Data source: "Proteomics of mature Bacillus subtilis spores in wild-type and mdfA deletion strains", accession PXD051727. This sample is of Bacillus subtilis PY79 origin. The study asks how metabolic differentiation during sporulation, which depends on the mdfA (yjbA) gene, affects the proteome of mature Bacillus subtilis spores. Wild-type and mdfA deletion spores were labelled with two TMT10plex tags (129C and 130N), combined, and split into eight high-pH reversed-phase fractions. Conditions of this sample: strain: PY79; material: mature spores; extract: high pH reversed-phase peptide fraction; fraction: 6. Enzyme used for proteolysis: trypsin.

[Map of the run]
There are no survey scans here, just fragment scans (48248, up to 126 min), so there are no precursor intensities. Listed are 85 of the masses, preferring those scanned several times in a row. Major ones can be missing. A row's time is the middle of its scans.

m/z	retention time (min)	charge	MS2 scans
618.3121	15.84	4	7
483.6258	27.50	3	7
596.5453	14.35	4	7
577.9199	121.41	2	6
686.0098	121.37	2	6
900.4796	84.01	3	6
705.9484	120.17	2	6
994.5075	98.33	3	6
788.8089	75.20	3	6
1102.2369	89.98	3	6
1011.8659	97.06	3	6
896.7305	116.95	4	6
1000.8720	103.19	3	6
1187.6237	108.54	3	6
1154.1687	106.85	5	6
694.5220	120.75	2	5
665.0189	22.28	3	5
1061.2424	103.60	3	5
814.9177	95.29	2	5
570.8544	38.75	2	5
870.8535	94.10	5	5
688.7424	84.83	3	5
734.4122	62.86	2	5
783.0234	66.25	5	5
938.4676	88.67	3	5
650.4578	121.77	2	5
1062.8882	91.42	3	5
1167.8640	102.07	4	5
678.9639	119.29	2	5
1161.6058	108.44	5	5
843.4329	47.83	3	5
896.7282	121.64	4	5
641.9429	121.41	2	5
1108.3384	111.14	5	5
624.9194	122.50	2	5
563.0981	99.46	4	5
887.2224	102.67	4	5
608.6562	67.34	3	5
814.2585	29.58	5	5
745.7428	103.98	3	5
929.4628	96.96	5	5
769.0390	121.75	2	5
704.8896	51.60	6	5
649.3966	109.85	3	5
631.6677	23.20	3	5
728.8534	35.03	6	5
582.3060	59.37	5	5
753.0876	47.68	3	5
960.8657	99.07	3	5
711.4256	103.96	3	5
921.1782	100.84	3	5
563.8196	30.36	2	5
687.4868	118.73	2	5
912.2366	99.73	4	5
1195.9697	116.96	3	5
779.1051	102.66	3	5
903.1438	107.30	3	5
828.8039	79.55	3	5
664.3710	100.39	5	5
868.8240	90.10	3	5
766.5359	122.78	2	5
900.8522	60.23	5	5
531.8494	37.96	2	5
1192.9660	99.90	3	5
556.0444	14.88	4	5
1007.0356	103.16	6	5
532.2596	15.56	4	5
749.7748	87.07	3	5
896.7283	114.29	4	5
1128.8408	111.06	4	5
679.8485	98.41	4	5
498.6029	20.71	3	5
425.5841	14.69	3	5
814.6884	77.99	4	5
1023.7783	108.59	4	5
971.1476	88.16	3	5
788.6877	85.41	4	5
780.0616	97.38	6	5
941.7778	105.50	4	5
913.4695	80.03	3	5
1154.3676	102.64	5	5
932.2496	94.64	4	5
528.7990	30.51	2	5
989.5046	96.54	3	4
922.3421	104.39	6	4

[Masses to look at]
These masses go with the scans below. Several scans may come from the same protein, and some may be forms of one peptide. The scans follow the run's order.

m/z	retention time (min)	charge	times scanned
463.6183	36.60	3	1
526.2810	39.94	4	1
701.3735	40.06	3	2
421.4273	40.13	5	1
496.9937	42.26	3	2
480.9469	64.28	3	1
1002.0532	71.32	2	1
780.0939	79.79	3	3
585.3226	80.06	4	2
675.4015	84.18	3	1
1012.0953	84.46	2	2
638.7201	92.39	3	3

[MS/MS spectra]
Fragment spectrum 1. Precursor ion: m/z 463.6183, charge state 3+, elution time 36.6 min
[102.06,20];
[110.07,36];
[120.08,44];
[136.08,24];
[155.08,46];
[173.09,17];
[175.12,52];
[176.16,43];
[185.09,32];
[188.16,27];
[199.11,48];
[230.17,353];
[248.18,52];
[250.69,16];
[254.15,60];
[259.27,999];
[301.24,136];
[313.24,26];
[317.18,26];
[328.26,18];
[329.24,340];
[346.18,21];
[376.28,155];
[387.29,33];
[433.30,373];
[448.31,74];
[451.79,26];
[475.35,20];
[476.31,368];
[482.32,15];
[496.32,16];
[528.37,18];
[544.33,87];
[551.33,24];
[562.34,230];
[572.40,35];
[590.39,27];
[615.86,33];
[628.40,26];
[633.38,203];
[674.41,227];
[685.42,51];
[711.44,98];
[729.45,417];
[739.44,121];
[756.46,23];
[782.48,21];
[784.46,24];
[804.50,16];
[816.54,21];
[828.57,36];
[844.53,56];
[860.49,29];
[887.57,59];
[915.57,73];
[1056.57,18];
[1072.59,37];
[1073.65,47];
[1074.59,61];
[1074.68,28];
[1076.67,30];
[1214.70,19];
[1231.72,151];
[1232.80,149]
Ions assigned: 175.12 is y1 +R, 844.53 is b3 +[TMT6plex]-EK[TMT6plex]Q, 915.57 is b4 +A, 551.33 is b5++ +W, 816.54 is a3, 887.57 is a4, 102.06 is immonium E, 230.17 is whole tag
Candidates, best first:
- [TMT6plex]-EK[TMT6plex]QAWIR (good, 90%)

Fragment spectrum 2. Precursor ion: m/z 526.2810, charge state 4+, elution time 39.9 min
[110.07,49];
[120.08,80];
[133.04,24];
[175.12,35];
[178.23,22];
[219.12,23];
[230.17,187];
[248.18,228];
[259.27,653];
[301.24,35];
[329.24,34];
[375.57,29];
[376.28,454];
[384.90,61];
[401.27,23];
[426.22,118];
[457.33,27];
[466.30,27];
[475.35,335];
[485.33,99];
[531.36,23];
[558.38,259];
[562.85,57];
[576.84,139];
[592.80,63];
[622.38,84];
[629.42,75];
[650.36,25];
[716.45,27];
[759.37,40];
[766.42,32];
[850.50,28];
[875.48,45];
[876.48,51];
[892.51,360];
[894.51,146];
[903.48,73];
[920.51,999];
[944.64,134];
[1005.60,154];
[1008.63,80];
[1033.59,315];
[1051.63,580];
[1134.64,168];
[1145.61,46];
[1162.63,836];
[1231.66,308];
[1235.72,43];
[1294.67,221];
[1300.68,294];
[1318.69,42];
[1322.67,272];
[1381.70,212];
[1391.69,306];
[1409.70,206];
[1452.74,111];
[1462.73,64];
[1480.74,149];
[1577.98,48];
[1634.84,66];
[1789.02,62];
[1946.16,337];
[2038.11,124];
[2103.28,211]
Ions assigned: 376.28 is y1 +K[TMT6plex], 475.35 is y2 +V, 622.38 is y3 +M[Oxidation], 920.51 is b6, 1033.59 is b7 +I, 1162.63 is b8 +E, 1322.67 is b9 +C[Carbamidomethyl], 1409.70 is b10 +S, 1480.74 is b11 +A, 457.33 is y2-H2O, 558.38 is y3-CH4SO, 629.42 is y4-CH4SO, 716.45 is y5-CH4SO, 876.48 is y6-CH4SO, 766.42 is b5-NH3, 903.48 is b6-NH3, 1145.61 is b8-NH3, 1391.69 is b10-H2O, 1462.73 is b11-H2O, 892.51 is a6, 1005.60 is a7, 1134.64 is a8, 1294.67 is a9, 1381.70 is a10, 1452.74 is a11, 110.07 is immonium H, 133.04 is immonium C(cam), 230.17 is whole tag
Candidates, best first:
- [TMT6plex]-GRPGWHIEC[Carbamidomethyl]SAM[Oxidation]VK[TMT6plex] (firm, 99%)

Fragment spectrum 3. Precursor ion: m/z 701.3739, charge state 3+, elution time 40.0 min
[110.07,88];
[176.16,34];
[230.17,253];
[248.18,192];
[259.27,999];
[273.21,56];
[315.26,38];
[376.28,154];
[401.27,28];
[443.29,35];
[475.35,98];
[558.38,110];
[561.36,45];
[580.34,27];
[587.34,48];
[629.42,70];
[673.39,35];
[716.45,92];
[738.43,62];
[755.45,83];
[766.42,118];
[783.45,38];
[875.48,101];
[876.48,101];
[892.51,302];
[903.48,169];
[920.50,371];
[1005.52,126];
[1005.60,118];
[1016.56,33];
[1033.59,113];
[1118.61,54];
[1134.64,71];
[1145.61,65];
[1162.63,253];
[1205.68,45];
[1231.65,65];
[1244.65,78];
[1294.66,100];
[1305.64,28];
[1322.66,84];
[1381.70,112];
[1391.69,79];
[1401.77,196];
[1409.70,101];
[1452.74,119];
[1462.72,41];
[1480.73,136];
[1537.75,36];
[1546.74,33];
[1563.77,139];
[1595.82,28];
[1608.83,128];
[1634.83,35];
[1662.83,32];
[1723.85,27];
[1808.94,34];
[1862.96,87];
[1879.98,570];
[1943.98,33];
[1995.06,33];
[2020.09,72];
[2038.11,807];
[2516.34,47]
Same neutral mass as scan 2, in a different charge state and at about the same time. The peaks in common include scan 2's b6, b7, b8, b9, b10, b11, y1 and y2.
Ions assigned: 376.28 is y1 +K[TMT6plex], 475.35 is y2 +V, 443.29 is b2 +[TMT6plex]-GR, 783.45 is b5 +PGW, 920.50 is b6 +H, 1033.59 is b7 +I, 1162.63 is b8 +E, 1322.66 is b9 +C[Carbamidomethyl], 1409.70 is b10 +S, 1480.73 is b11 +A, 558.38 is y3-CH4SO, 629.42 is y4-CH4SO, 716.45 is y5-CH4SO, 876.48 is y6-CH4SO, 1005.52 is y7-CH4SO, 1118.61 is y8-CH4SO, 1595.82 is y12-CH4SO, 580.34 is b4-NH3, 766.42 is b5-NH3, 903.48 is b6-NH3, 1016.56 is b7-NH3, 1145.61 is b8-NH3, 1305.64 is b9-NH3, 1391.69 is b10-H2O, 1462.72 is b11-H2O, 1563.77 is b12-CH4SO, 1662.83 is b13-CH4SO, 755.45 is a5, 892.51 is a6, 1005.60 is a7, 1134.64 is a8, 1381.70 is a10, 1452.74 is a11, 110.07 is immonium H, 230.17 is whole tag
Candidates, best first:
- [TMT6plex]-GRPGWHIEC[Carbamidomethyl]SAM[Oxidation]VK[TMT6plex] (firm, 99%)

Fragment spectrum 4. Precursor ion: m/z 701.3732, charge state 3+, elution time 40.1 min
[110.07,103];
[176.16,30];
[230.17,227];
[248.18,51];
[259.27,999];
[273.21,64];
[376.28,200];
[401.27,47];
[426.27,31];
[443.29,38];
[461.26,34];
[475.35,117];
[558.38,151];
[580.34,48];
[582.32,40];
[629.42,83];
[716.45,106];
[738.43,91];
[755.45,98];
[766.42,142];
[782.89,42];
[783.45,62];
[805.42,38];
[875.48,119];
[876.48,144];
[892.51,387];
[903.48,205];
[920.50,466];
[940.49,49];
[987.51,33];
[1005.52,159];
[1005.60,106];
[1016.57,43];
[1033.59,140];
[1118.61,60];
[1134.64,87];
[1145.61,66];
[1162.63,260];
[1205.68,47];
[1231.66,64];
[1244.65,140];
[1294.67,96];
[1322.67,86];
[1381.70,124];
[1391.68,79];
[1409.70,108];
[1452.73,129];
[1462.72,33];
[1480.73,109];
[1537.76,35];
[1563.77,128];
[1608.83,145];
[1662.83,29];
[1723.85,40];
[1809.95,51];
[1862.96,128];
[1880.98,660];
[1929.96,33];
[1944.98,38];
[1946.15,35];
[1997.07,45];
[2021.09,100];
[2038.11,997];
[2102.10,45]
The same precursor as scan 3 and at about the same time. Shared peaks include scan 3's b6, b7, b8, b9, b10, b11, y1 and y2.
Ions assigned: 376.28 is y1 +K[TMT6plex], 475.35 is y2 +V, 443.29 is b2 +[TMT6plex]-GR, 783.45 is b5 +PGW, 920.50 is b6 +H, 1033.59 is b7 +I, 1162.63 is b8 +E, 1322.67 is b9 +C[Carbamidomethyl], 1409.70 is b10 +S, 1480.73 is b11 +A, 558.38 is y3-CH4SO, 629.42 is y4-CH4SO, 716.45 is y5-CH4SO, 876.48 is y6-CH4SO, 1005.52 is y7-CH4SO, 1118.61 is y8-CH4SO, 426.27 is b2-NH3, 580.34 is b4-NH3, 766.42 is b5-NH3, 903.48 is b6-NH3, 1016.57 is b7-NH3, 1145.61 is b8-NH3, 1391.68 is b10-H2O, 1462.72 is b11-H2O, 1563.77 is b12-CH4SO, 755.45 is a5, 892.51 is a6, 1005.60 is a7, 1134.64 is a8, 1294.67 is a9, 1381.70 is a10, 1452.73 is a11, 2102.10 is parent, 110.07 is immonium H, 230.17 is whole tag
Candidates, best first:
- [TMT6plex]-GRPGWHIEC[Carbamidomethyl]SAM[Oxidation]VK[TMT6plex] (firm, 99%)

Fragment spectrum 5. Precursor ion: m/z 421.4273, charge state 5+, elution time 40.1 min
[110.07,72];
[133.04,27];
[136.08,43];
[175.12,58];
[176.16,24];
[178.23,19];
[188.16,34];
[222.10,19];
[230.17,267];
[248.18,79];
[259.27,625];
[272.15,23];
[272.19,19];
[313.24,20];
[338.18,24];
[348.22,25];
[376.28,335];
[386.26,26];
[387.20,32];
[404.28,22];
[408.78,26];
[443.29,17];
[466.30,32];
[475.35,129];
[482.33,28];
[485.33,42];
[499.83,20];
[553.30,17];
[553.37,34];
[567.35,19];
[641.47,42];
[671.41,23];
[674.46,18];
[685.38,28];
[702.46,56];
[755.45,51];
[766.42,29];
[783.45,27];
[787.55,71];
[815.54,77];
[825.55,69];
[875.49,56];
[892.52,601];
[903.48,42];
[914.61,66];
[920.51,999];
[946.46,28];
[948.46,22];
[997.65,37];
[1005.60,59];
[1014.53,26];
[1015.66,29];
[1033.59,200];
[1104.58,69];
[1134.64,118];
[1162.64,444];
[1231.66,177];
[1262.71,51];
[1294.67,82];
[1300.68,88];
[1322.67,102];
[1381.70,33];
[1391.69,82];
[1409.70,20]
Ions assigned: 376.28 is y1 +K[TMT6plex], 475.35 is y2 +V, 443.29 is b2 +[TMT6plex]-GR, 783.45 is b5 +PGW, 920.51 is b6 +H, 1033.59 is b7 +I, 1162.64 is b8 +E, 1322.67 is b9 +C[Carbamidomethyl], 1409.70 is b10 +S, 766.42 is b5-NH3, 903.48 is b6-NH3, 1391.69 is b10-H2O, 755.45 is a5, 892.52 is a6, 1005.60 is a7, 1134.64 is a8, 1294.67 is a9, 1381.70 is a10, 110.07 is immonium H, 133.04 is immonium C(cam), 230.17 is whole tag
Candidates, best first:
- [TMT6plex]-GRPGWHIEC[Carbamidomethyl]SAM[Oxidation]VK[TMT6plex] with an M+1 precursor (firm, 99%)

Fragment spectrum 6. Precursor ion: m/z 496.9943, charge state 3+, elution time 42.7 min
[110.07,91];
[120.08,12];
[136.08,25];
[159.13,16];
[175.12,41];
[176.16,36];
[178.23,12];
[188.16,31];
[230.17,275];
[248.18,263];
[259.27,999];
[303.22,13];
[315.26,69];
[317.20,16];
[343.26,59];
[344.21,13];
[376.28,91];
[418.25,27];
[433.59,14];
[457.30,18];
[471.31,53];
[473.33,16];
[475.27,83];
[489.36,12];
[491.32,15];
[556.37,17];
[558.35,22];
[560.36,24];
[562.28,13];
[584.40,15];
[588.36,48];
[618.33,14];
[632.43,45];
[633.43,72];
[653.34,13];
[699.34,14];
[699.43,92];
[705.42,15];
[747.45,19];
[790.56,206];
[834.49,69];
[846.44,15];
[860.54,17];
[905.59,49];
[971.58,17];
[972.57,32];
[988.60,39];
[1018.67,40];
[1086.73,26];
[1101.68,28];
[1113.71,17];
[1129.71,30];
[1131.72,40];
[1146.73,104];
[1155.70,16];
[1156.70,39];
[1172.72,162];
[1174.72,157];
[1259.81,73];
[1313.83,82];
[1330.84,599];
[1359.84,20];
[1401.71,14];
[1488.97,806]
Ions assigned: 376.28 is y1 +K[TMT6plex], 790.56 is y3 +GK[TMT6plex], 905.59 is y4 +N[Deamidated], 1018.67 is y5 +I, 1146.73 is y6 +Q, 343.26 is b1 +[TMT6plex]-I, 471.31 is b2 +Q, 584.40 is b3 +I, 699.43 is b4 +N[Deamidated], 1113.71 is b6 +GK[TMT6plex], 1129.71 is y6-NH3, 315.26 is a1, 491.32 is parent-NH3+++, 1488.97 is parent, 230.17 is whole tag
Candidates, best first:
- [TMT6plex]-IQIN[Deamidated]GK[TMT6plex]K[TMT6plex] (firm, 99%)

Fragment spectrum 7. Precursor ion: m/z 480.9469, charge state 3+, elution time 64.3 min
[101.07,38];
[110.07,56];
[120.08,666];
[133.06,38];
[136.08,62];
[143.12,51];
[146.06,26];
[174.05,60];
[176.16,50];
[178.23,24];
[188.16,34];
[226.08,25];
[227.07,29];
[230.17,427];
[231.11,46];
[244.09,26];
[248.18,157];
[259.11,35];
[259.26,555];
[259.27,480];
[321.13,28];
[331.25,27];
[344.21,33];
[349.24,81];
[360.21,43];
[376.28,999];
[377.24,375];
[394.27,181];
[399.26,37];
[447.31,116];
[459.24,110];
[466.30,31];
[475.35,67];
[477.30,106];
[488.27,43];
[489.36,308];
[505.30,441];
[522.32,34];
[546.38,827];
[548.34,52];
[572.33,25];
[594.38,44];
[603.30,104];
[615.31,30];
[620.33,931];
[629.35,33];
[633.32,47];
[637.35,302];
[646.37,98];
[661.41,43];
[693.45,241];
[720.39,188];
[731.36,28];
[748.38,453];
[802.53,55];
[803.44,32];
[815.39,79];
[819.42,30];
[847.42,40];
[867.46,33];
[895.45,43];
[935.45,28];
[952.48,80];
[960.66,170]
Ions assigned: no ion series assigned
Candidates, best first: unassigned

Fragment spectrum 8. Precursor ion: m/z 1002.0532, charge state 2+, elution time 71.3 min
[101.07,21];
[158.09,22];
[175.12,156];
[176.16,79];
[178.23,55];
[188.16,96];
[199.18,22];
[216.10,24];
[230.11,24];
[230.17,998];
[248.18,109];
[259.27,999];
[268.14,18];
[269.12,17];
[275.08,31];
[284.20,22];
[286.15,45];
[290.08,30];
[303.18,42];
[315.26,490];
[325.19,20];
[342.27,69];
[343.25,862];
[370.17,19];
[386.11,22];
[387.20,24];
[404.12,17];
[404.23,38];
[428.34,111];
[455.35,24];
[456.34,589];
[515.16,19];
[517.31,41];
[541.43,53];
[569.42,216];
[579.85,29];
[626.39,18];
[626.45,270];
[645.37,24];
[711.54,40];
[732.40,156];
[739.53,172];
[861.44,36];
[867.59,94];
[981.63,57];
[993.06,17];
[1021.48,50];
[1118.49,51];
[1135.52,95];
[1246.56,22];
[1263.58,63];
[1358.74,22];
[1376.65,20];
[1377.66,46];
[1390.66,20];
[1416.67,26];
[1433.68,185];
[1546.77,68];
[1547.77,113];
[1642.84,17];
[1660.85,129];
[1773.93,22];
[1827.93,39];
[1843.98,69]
Ions assigned: 175.12 is y1 +R, 303.18 is y2 +Q, 404.23 is y3 +T, 517.31 is y4 +L, 645.37 is y5 +Q, 732.40 is y6 +S, 861.44 is y7 +E, 1021.48 is y8 +C[Carbamidomethyl], 1135.52 is y9 +N, 1263.58 is y10 +Q, 1376.65 is y11 +L, 1433.68 is y12 +G, 1546.77 is y13 +I, 343.25 is b1 +[TMT6plex]-I, 456.34 is b2 +I, 569.42 is b3 +I, 626.45 is b4 +G, 739.53 is b5 +L, 867.59 is b6 +Q, 981.63 is b7 +N, 158.09 is y1-NH3, 286.15 is y2-NH3, 387.20 is y3-NH3, 1118.49 is y9-NH3, 1416.67 is y12-NH3, 1642.84 is y14-NH3, 315.26 is a1, 428.34 is a2, 541.43 is a3, 711.54 is a5, 216.10 is internal SQ, 230.11 is internal TQ, 275.08 is internal NC[Carbamidomethyl], 284.20 is internal IIG, 290.08 is internal C[Carbamidomethyl]E, 386.11 is internal NC[Carbamidomethyl]E-H2O, 404.12 is internal NC[Carbamidomethyl]E, 101.07 is immonium Q, 230.17 is whole tag, 1377.66 is y11 isotope, 1547.77 is y13 isotope
Candidates, best first:
- [TMT6plex]-IIIGLQNC[Carbamidomethyl]ESQLTQR with an M+1 precursor (firm, 99%)

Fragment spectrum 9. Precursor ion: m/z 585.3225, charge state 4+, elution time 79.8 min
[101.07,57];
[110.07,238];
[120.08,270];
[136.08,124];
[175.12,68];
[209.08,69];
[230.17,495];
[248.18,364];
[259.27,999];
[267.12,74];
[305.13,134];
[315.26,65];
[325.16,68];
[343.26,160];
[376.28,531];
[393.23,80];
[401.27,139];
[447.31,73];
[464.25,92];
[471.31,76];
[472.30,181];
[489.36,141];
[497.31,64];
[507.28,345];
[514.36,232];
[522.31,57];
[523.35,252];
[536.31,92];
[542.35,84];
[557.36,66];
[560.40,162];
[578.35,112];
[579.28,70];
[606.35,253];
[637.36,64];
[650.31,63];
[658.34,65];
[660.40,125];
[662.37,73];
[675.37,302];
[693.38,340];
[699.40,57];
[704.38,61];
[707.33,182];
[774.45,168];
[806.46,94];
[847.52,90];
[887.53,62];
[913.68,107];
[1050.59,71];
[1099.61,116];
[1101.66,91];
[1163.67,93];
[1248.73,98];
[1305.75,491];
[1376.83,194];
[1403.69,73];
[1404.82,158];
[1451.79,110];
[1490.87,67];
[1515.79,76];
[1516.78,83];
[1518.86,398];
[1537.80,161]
Ions assigned: 376.28 is y1 +K[TMT6plex], 523.35 is y2 +F, 660.40 is y3 +H, 774.45 is y4 +N, 887.53 is y5 +L, 393.23 is b1 +[TMT6plex]-Y, 507.28 is b2 +N, 606.35 is b3 +V, 693.38 is b4 +S, 806.46 is b5 +L, 1099.61 is y7-CH4SO, 1515.79 is y10-NH3, 675.37 is b4-H2O, 578.35 is a3, 101.07 is immonium Q, 110.07 is immonium H, 120.08 is immonium F, 136.08 is immonium Y, 230.17 is whole tag
Candidates, best first:
- [TMT6plex]-YNVSLQQLM[Oxidation]ELNHFK[TMT6plex] (firm, 99%)

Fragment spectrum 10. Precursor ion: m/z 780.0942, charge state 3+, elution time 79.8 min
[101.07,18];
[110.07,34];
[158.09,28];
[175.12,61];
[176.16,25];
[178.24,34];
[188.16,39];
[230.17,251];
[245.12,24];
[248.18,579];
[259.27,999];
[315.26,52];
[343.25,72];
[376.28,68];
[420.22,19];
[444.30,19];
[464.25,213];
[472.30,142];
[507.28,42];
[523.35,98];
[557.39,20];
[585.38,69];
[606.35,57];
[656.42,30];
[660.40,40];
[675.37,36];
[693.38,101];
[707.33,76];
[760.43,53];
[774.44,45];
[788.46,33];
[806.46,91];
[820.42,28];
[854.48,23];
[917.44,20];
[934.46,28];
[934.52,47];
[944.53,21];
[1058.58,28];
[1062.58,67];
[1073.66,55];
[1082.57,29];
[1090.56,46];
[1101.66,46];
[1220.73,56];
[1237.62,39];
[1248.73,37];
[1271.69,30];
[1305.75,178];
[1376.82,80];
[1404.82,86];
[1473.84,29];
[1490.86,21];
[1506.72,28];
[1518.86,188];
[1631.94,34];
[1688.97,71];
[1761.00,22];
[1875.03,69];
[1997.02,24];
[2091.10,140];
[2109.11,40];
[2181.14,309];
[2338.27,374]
Same neutral mass as scan 9, at another charge and at about the same time. Recurring here: that scan's b2, b3, b4, b5, y1, y2, y3 and y4.
Ions assigned: 376.28 is y1 +K[TMT6plex], 523.35 is y2 +F, 660.40 is y3 +H, 774.44 is y4 +N, 507.28 is b2 +[TMT6plex]-YN, 606.35 is b3 +V, 693.38 is b4 +S, 806.46 is b5 +L, 934.52 is b6 +Q, 1062.58 is b7 +Q, 675.37 is b4-H2O, 788.46 is b5-H2O, 2338.27 is parent, 101.07 is immonium Q, 110.07 is immonium H, 230.17 is whole tag
Candidates, best first:
- [TMT6plex]-YNVSLQQLM[Oxidation]ELNHFK[TMT6plex] (good, 90%)

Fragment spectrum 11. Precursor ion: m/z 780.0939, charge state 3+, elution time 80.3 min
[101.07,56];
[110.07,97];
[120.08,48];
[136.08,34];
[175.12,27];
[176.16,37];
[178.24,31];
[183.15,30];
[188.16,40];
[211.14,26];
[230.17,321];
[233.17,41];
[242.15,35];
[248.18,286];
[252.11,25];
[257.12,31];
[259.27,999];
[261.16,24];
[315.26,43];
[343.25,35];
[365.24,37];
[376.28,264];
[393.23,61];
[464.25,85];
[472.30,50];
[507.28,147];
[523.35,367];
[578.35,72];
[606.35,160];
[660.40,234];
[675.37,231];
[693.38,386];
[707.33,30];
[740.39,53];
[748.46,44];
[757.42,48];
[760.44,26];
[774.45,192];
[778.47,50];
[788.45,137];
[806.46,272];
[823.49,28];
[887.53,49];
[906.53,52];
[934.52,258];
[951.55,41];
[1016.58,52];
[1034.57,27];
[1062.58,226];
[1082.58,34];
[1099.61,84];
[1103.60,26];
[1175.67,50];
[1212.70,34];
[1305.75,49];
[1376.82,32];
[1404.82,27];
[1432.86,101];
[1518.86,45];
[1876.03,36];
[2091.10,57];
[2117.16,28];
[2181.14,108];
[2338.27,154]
The same precursor as scan 10. The peaks in common include that scan's b4, b5, b6, b7, y1, y2, y3 and y4.
Ions assigned: 376.28 is y1 +K[TMT6plex], 523.35 is y2 +F, 660.40 is y3 +H, 774.45 is y4 +N, 887.53 is y5 +L, 1016.58 is y6 +E, 393.23 is b1 +[TMT6plex]-Y, 507.28 is b2 +N, 606.35 is b3 +V, 693.38 is b4 +S, 806.46 is b5 +L, 934.52 is b6 +Q, 1062.58 is b7 +Q, 1175.67 is b8 +L, 757.42 is y4-NH3, 1099.61 is y7-CH4SO, 1212.70 is y8-CH4SO, 675.37 is b4-H2O, 788.45 is b5-H2O, 365.24 is a1, 578.35 is a3, 778.47 is a5, 906.53 is a6, 2338.27 is parent, 242.15 is internal LQ, 252.11 is internal NH, 257.12 is internal QQ, 101.07 is immonium Q, 110.07 is immonium H, 120.08 is immonium F, 136.08 is immonium Y, 230.17 is whole tag
Candidates, best first:
- [TMT6plex]-YNVSLQQLM[Oxidation]ELNHFK[TMT6plex] (firm, 99%)

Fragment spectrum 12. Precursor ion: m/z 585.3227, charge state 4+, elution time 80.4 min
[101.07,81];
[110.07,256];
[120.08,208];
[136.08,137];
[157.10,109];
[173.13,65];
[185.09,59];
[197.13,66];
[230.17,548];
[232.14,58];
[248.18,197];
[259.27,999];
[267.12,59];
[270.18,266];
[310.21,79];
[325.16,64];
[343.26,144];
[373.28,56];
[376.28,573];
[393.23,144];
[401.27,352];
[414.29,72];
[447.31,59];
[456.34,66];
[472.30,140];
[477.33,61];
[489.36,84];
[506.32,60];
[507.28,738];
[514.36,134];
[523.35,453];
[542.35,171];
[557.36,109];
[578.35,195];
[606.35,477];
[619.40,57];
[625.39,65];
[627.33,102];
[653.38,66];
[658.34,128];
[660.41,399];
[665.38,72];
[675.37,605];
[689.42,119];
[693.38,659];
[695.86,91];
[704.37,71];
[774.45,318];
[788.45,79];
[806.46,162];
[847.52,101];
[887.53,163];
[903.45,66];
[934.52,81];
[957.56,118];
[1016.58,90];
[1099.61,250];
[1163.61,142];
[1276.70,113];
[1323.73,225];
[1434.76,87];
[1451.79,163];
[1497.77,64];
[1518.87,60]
The same precursor as scan 9. Shared peaks include scan 9's b3, b4, b5, y1, y2, y3, y4 and y5.
Ions assigned: 376.28 is y1 +K[TMT6plex], 523.35 is y2 +F, 660.41 is y3 +H, 774.45 is y4 +N, 887.53 is y5 +L, 1016.58 is y6 +E, 1163.61 is y7 +M[Oxidation], 1276.70 is y8 +L, 393.23 is b1 +[TMT6plex]-Y, 507.28 is b2 +N, 606.35 is b3 +V, 693.38 is b4 +S, 806.46 is b5 +L, 934.52 is b6 +Q, 506.32 is y2-NH3, 1099.61 is y7-CH4SO, 675.37 is b4-H2O, 788.45 is b5-H2O, 578.35 is a3, 665.38 is a4, 101.07 is immonium Q, 110.07 is immonium H, 120.08 is immonium F, 136.08 is immonium Y, 230.17 is whole tag
Candidates, best first:
- [TMT6plex]-YNVSLQQLM[Oxidation]ELNHFK[TMT6plex] (firm, 99%)

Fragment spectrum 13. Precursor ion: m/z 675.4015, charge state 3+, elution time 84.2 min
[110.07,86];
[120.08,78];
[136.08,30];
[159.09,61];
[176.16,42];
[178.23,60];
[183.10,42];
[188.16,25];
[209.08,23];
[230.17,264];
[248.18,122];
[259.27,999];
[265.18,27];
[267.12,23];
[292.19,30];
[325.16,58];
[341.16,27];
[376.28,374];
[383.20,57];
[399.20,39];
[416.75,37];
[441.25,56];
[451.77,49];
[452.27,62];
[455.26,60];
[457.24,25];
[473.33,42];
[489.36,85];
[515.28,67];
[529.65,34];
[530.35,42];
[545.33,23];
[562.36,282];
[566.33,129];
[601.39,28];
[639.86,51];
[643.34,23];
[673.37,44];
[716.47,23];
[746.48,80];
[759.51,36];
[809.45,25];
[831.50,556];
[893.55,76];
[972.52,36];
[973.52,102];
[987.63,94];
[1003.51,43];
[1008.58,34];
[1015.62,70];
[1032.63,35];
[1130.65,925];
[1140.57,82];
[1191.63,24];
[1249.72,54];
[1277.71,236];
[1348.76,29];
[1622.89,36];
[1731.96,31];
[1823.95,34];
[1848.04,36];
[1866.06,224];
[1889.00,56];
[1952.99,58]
Ions assigned: 376.28 is y1 +K[TMT6plex], 562.36 is y2 +W, 746.48 is y4 +AL, 893.55 is y5 +F, 1008.58 is y6 +D, 716.47 is b2 +[TMT6plex]-K[TMT6plex]E, 831.50 is b3 +D, 451.77 is b4++ +A, 1015.62 is b5 +L, 1130.65 is b6 +D, 1277.71 is b7 +F, 1348.76 is b8 +A, 545.33 is y2-NH3, 987.63 is a5, 1249.72 is a7, 120.08 is immonium F, 159.09 is immonium W, 230.17 is whole tag, 452.27 is b4++ isotope
Candidates, best first:
- [TMT6plex]-K[TMT6plex]EDALDFALWK[TMT6plex] with an M+1 precursor (firm, 99%)

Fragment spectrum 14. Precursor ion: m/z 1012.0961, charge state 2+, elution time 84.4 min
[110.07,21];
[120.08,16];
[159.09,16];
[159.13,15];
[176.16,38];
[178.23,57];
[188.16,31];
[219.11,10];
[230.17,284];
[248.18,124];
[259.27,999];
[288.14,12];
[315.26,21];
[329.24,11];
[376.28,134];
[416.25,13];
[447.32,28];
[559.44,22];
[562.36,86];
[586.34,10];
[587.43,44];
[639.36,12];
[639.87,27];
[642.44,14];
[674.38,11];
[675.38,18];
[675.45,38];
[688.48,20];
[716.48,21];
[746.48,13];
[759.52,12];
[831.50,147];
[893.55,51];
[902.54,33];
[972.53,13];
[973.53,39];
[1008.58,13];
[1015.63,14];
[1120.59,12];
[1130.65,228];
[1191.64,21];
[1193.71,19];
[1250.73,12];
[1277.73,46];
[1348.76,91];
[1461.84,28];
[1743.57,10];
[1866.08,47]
Ions assigned: 376.28 is y1 +K[TMT6plex], 562.36 is y2 +W, 675.45 is y3 +L, 746.48 is y4 +A, 893.55 is y5 +F, 1008.58 is y6 +D, 587.43 is b1 +[TMT6plex]-K[TMT6plex], 716.48 is b2 +E, 831.50 is b3 +D, 902.54 is b4 +A, 1015.63 is b5 +L, 1130.65 is b6 +D, 1277.73 is b7 +F, 639.36 is b7++, 1348.76 is b8 +A, 1461.84 is b9 +L, 559.44 is a1, 688.48 is a2, 120.08 is immonium F, 159.09 is immonium W, 230.17 is whole tag
Candidates, best first:
- [TMT6plex]-K[TMT6plex]EDALDFALWK[TMT6plex] (firm, 99%)

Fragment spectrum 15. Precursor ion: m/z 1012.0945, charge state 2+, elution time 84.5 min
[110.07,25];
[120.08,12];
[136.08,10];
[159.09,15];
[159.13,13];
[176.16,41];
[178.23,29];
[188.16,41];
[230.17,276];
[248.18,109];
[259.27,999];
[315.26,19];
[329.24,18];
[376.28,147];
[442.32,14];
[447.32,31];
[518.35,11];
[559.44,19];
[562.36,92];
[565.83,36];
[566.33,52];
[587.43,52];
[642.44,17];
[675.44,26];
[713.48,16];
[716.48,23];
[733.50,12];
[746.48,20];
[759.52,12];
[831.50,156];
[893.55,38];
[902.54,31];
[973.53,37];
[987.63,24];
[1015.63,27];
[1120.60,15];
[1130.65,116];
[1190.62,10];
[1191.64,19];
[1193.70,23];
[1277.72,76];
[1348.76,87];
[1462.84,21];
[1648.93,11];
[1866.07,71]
The same precursor as scan 14 and at about the same time. Recurring here: that scan's b6, b7, b8, y1, y2, y3, y4 and y5.
Ions assigned: 376.28 is y1 +K[TMT6plex], 562.36 is y2 +W, 675.44 is y3 +L, 746.48 is y4 +A, 893.55 is y5 +F, 587.43 is b1 +[TMT6plex]-K[TMT6plex], 716.48 is b2 +E, 831.50 is b3 +D, 902.54 is b4 +A, 1015.63 is b5 +L, 1130.65 is b6 +D, 565.83 is b6++, 1277.72 is b7 +F, 1348.76 is b8 +A, 559.44 is a1, 987.63 is a5, 120.08 is immonium F, 159.09 is immonium W, 230.17 is whole tag
Candidates, best first:
- [TMT6plex]-K[TMT6plex]EDALDFALWK[TMT6plex] (firm, 99%)

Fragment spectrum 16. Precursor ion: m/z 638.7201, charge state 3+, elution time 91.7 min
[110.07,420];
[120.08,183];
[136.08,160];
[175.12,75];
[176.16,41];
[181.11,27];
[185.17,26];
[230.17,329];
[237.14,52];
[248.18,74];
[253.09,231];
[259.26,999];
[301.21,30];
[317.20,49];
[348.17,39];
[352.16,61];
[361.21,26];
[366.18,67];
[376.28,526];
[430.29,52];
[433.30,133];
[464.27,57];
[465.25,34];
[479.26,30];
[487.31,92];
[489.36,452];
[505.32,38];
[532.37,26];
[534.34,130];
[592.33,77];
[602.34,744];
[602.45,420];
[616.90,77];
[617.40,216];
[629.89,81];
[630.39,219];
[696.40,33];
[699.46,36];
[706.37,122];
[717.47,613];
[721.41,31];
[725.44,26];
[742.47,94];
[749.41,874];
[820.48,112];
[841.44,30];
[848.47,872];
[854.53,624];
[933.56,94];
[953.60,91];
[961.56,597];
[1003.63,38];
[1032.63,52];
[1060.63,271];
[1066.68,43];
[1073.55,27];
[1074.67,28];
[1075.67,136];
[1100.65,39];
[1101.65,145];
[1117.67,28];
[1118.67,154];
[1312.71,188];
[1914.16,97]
Ions assigned: 376.28 is y1 +K[TMT6plex], 489.36 is y2 +I, 602.45 is y3 +I, 717.47 is y4 +D, 854.53 is y5 +H, 953.60 is y6 +V, 1066.68 is y7 +L, 317.20 is b1 +[TMT6plex]-S, 430.29 is b2 +L, 487.31 is b3 +G, 602.34 is b4 +N[Deamidated], 749.41 is b5 +F, 848.47 is b6 +V, 961.56 is b7 +L, 1060.63 is b8 +V, 1312.71 is b10 +HD, 699.46 is y4-H2O, 721.41 is a5, 820.48 is a6, 933.56 is a7, 1032.63 is a8, 237.14 is internal VH, 253.09 is internal HD, 352.16 is internal VHD, 366.18 is internal HDI, 465.25 is internal LVHD, 479.26 is internal HDII, 110.07 is immonium H, 120.08 is immonium F, 230.17 is whole tag
Candidates, best first:
- [TMT6plex]-SLGN[Deamidated]FVLVHDIIK[TMT6plex] (firm, 99%)

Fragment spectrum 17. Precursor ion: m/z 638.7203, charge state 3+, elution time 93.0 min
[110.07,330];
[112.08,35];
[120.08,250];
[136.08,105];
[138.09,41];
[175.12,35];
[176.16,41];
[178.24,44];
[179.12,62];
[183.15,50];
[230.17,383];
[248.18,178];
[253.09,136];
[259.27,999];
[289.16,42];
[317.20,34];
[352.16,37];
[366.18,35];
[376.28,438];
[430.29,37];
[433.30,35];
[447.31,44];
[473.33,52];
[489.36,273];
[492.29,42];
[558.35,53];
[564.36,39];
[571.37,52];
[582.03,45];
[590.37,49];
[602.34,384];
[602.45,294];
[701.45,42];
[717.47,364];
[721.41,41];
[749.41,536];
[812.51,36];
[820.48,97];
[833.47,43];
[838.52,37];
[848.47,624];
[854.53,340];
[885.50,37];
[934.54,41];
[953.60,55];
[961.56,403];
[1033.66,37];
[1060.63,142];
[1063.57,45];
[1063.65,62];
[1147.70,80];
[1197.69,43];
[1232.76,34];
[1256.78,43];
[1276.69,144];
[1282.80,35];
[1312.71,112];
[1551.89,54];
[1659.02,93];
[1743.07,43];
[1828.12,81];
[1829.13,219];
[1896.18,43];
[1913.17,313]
Same precursor as scan 16. Recurring here: scan 16's b8, b10, y1, y2, y3, y4, y5 and y6.
Ions assigned: 376.28 is y1 +K[TMT6plex], 489.36 is y2 +I, 602.45 is y3 +I, 717.47 is y4 +D, 854.53 is y5 +H, 953.60 is y6 +V, 317.20 is b1 +[TMT6plex]-S, 430.29 is b2 +L, 602.34 is b4 +GN[Deamidated], 749.41 is b5 +F, 848.47 is b6 +V, 961.56 is b7 +L, 1060.63 is b8 +V, 1197.69 is b9 +H, 1312.71 is b10 +D, 721.41 is a5, 820.48 is a6, 253.09 is internal HD, 352.16 is internal VHD, 366.18 is internal HDI, 110.07 is immonium H, 120.08 is immonium F, 230.17 is whole tag
Candidates, best first:
- [TMT6plex]-SLGN[Deamidated]FVLVHDIIK[TMT6plex] (firm, 98%)

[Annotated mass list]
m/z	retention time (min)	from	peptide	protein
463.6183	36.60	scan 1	[TMT6plex]-EK[TMT6plex]QAWIR	ykvP
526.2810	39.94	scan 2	[TMT6plex]-GRPGWHIEC[Carbamidomethyl]SAM[Oxidation]VK[TMT6plex]	cysS
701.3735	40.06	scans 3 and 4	[TMT6plex]-GRPGWHIEC[Carbamidomethyl]SAM[Oxidation]VK[TMT6plex]	cysS
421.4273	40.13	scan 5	[TMT6plex]-GRPGWHIEC[Carbamidomethyl]SAM[Oxidation]VK[TMT6plex] with an M+1 precursor	cysS
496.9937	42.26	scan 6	[TMT6plex]-IQIN[Deamidated]GK[TMT6plex]K[TMT6plex]	ykvP
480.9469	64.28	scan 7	not assigned	-
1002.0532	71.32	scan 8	[TMT6plex]-IIIGLQNC[Carbamidomethyl]ESQLTQR with an M+1 precursor	ykvP
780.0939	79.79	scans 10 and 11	[TMT6plex]-YNVSLQQLM[Oxidation]ELNHFK[TMT6plex]	ykvP
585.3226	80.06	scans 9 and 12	[TMT6plex]-YNVSLQQLM[Oxidation]ELNHFK[TMT6plex]	ykvP
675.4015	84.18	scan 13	[TMT6plex]-K[TMT6plex]EDALDFALWK[TMT6plex] with an M+1 precursor	cysS
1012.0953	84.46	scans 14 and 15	[TMT6plex]-K[TMT6plex]EDALDFALWK[TMT6plex]	cysS
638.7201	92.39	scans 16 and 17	[TMT6plex]-SLGN[Deamidated]FVLVHDIIK[TMT6plex]	cysS

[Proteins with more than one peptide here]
- Scans 1, 6, 8, 9, 10, 11 and 12: 4 peptides of Spore protein YkvP (ykvP, O31681). These scans cover residues 62-68, 226-240, 295-301 and 360-374 of its 399 residues.
- Scans 2, 3, 4, 5, 13, 14, 15, 16 and 17: 3 peptides of Cysteine--tRNA ligase (cysS, Q06752). These scans cover residues 175-185, 201-214 and 270-282 of its 466 residues.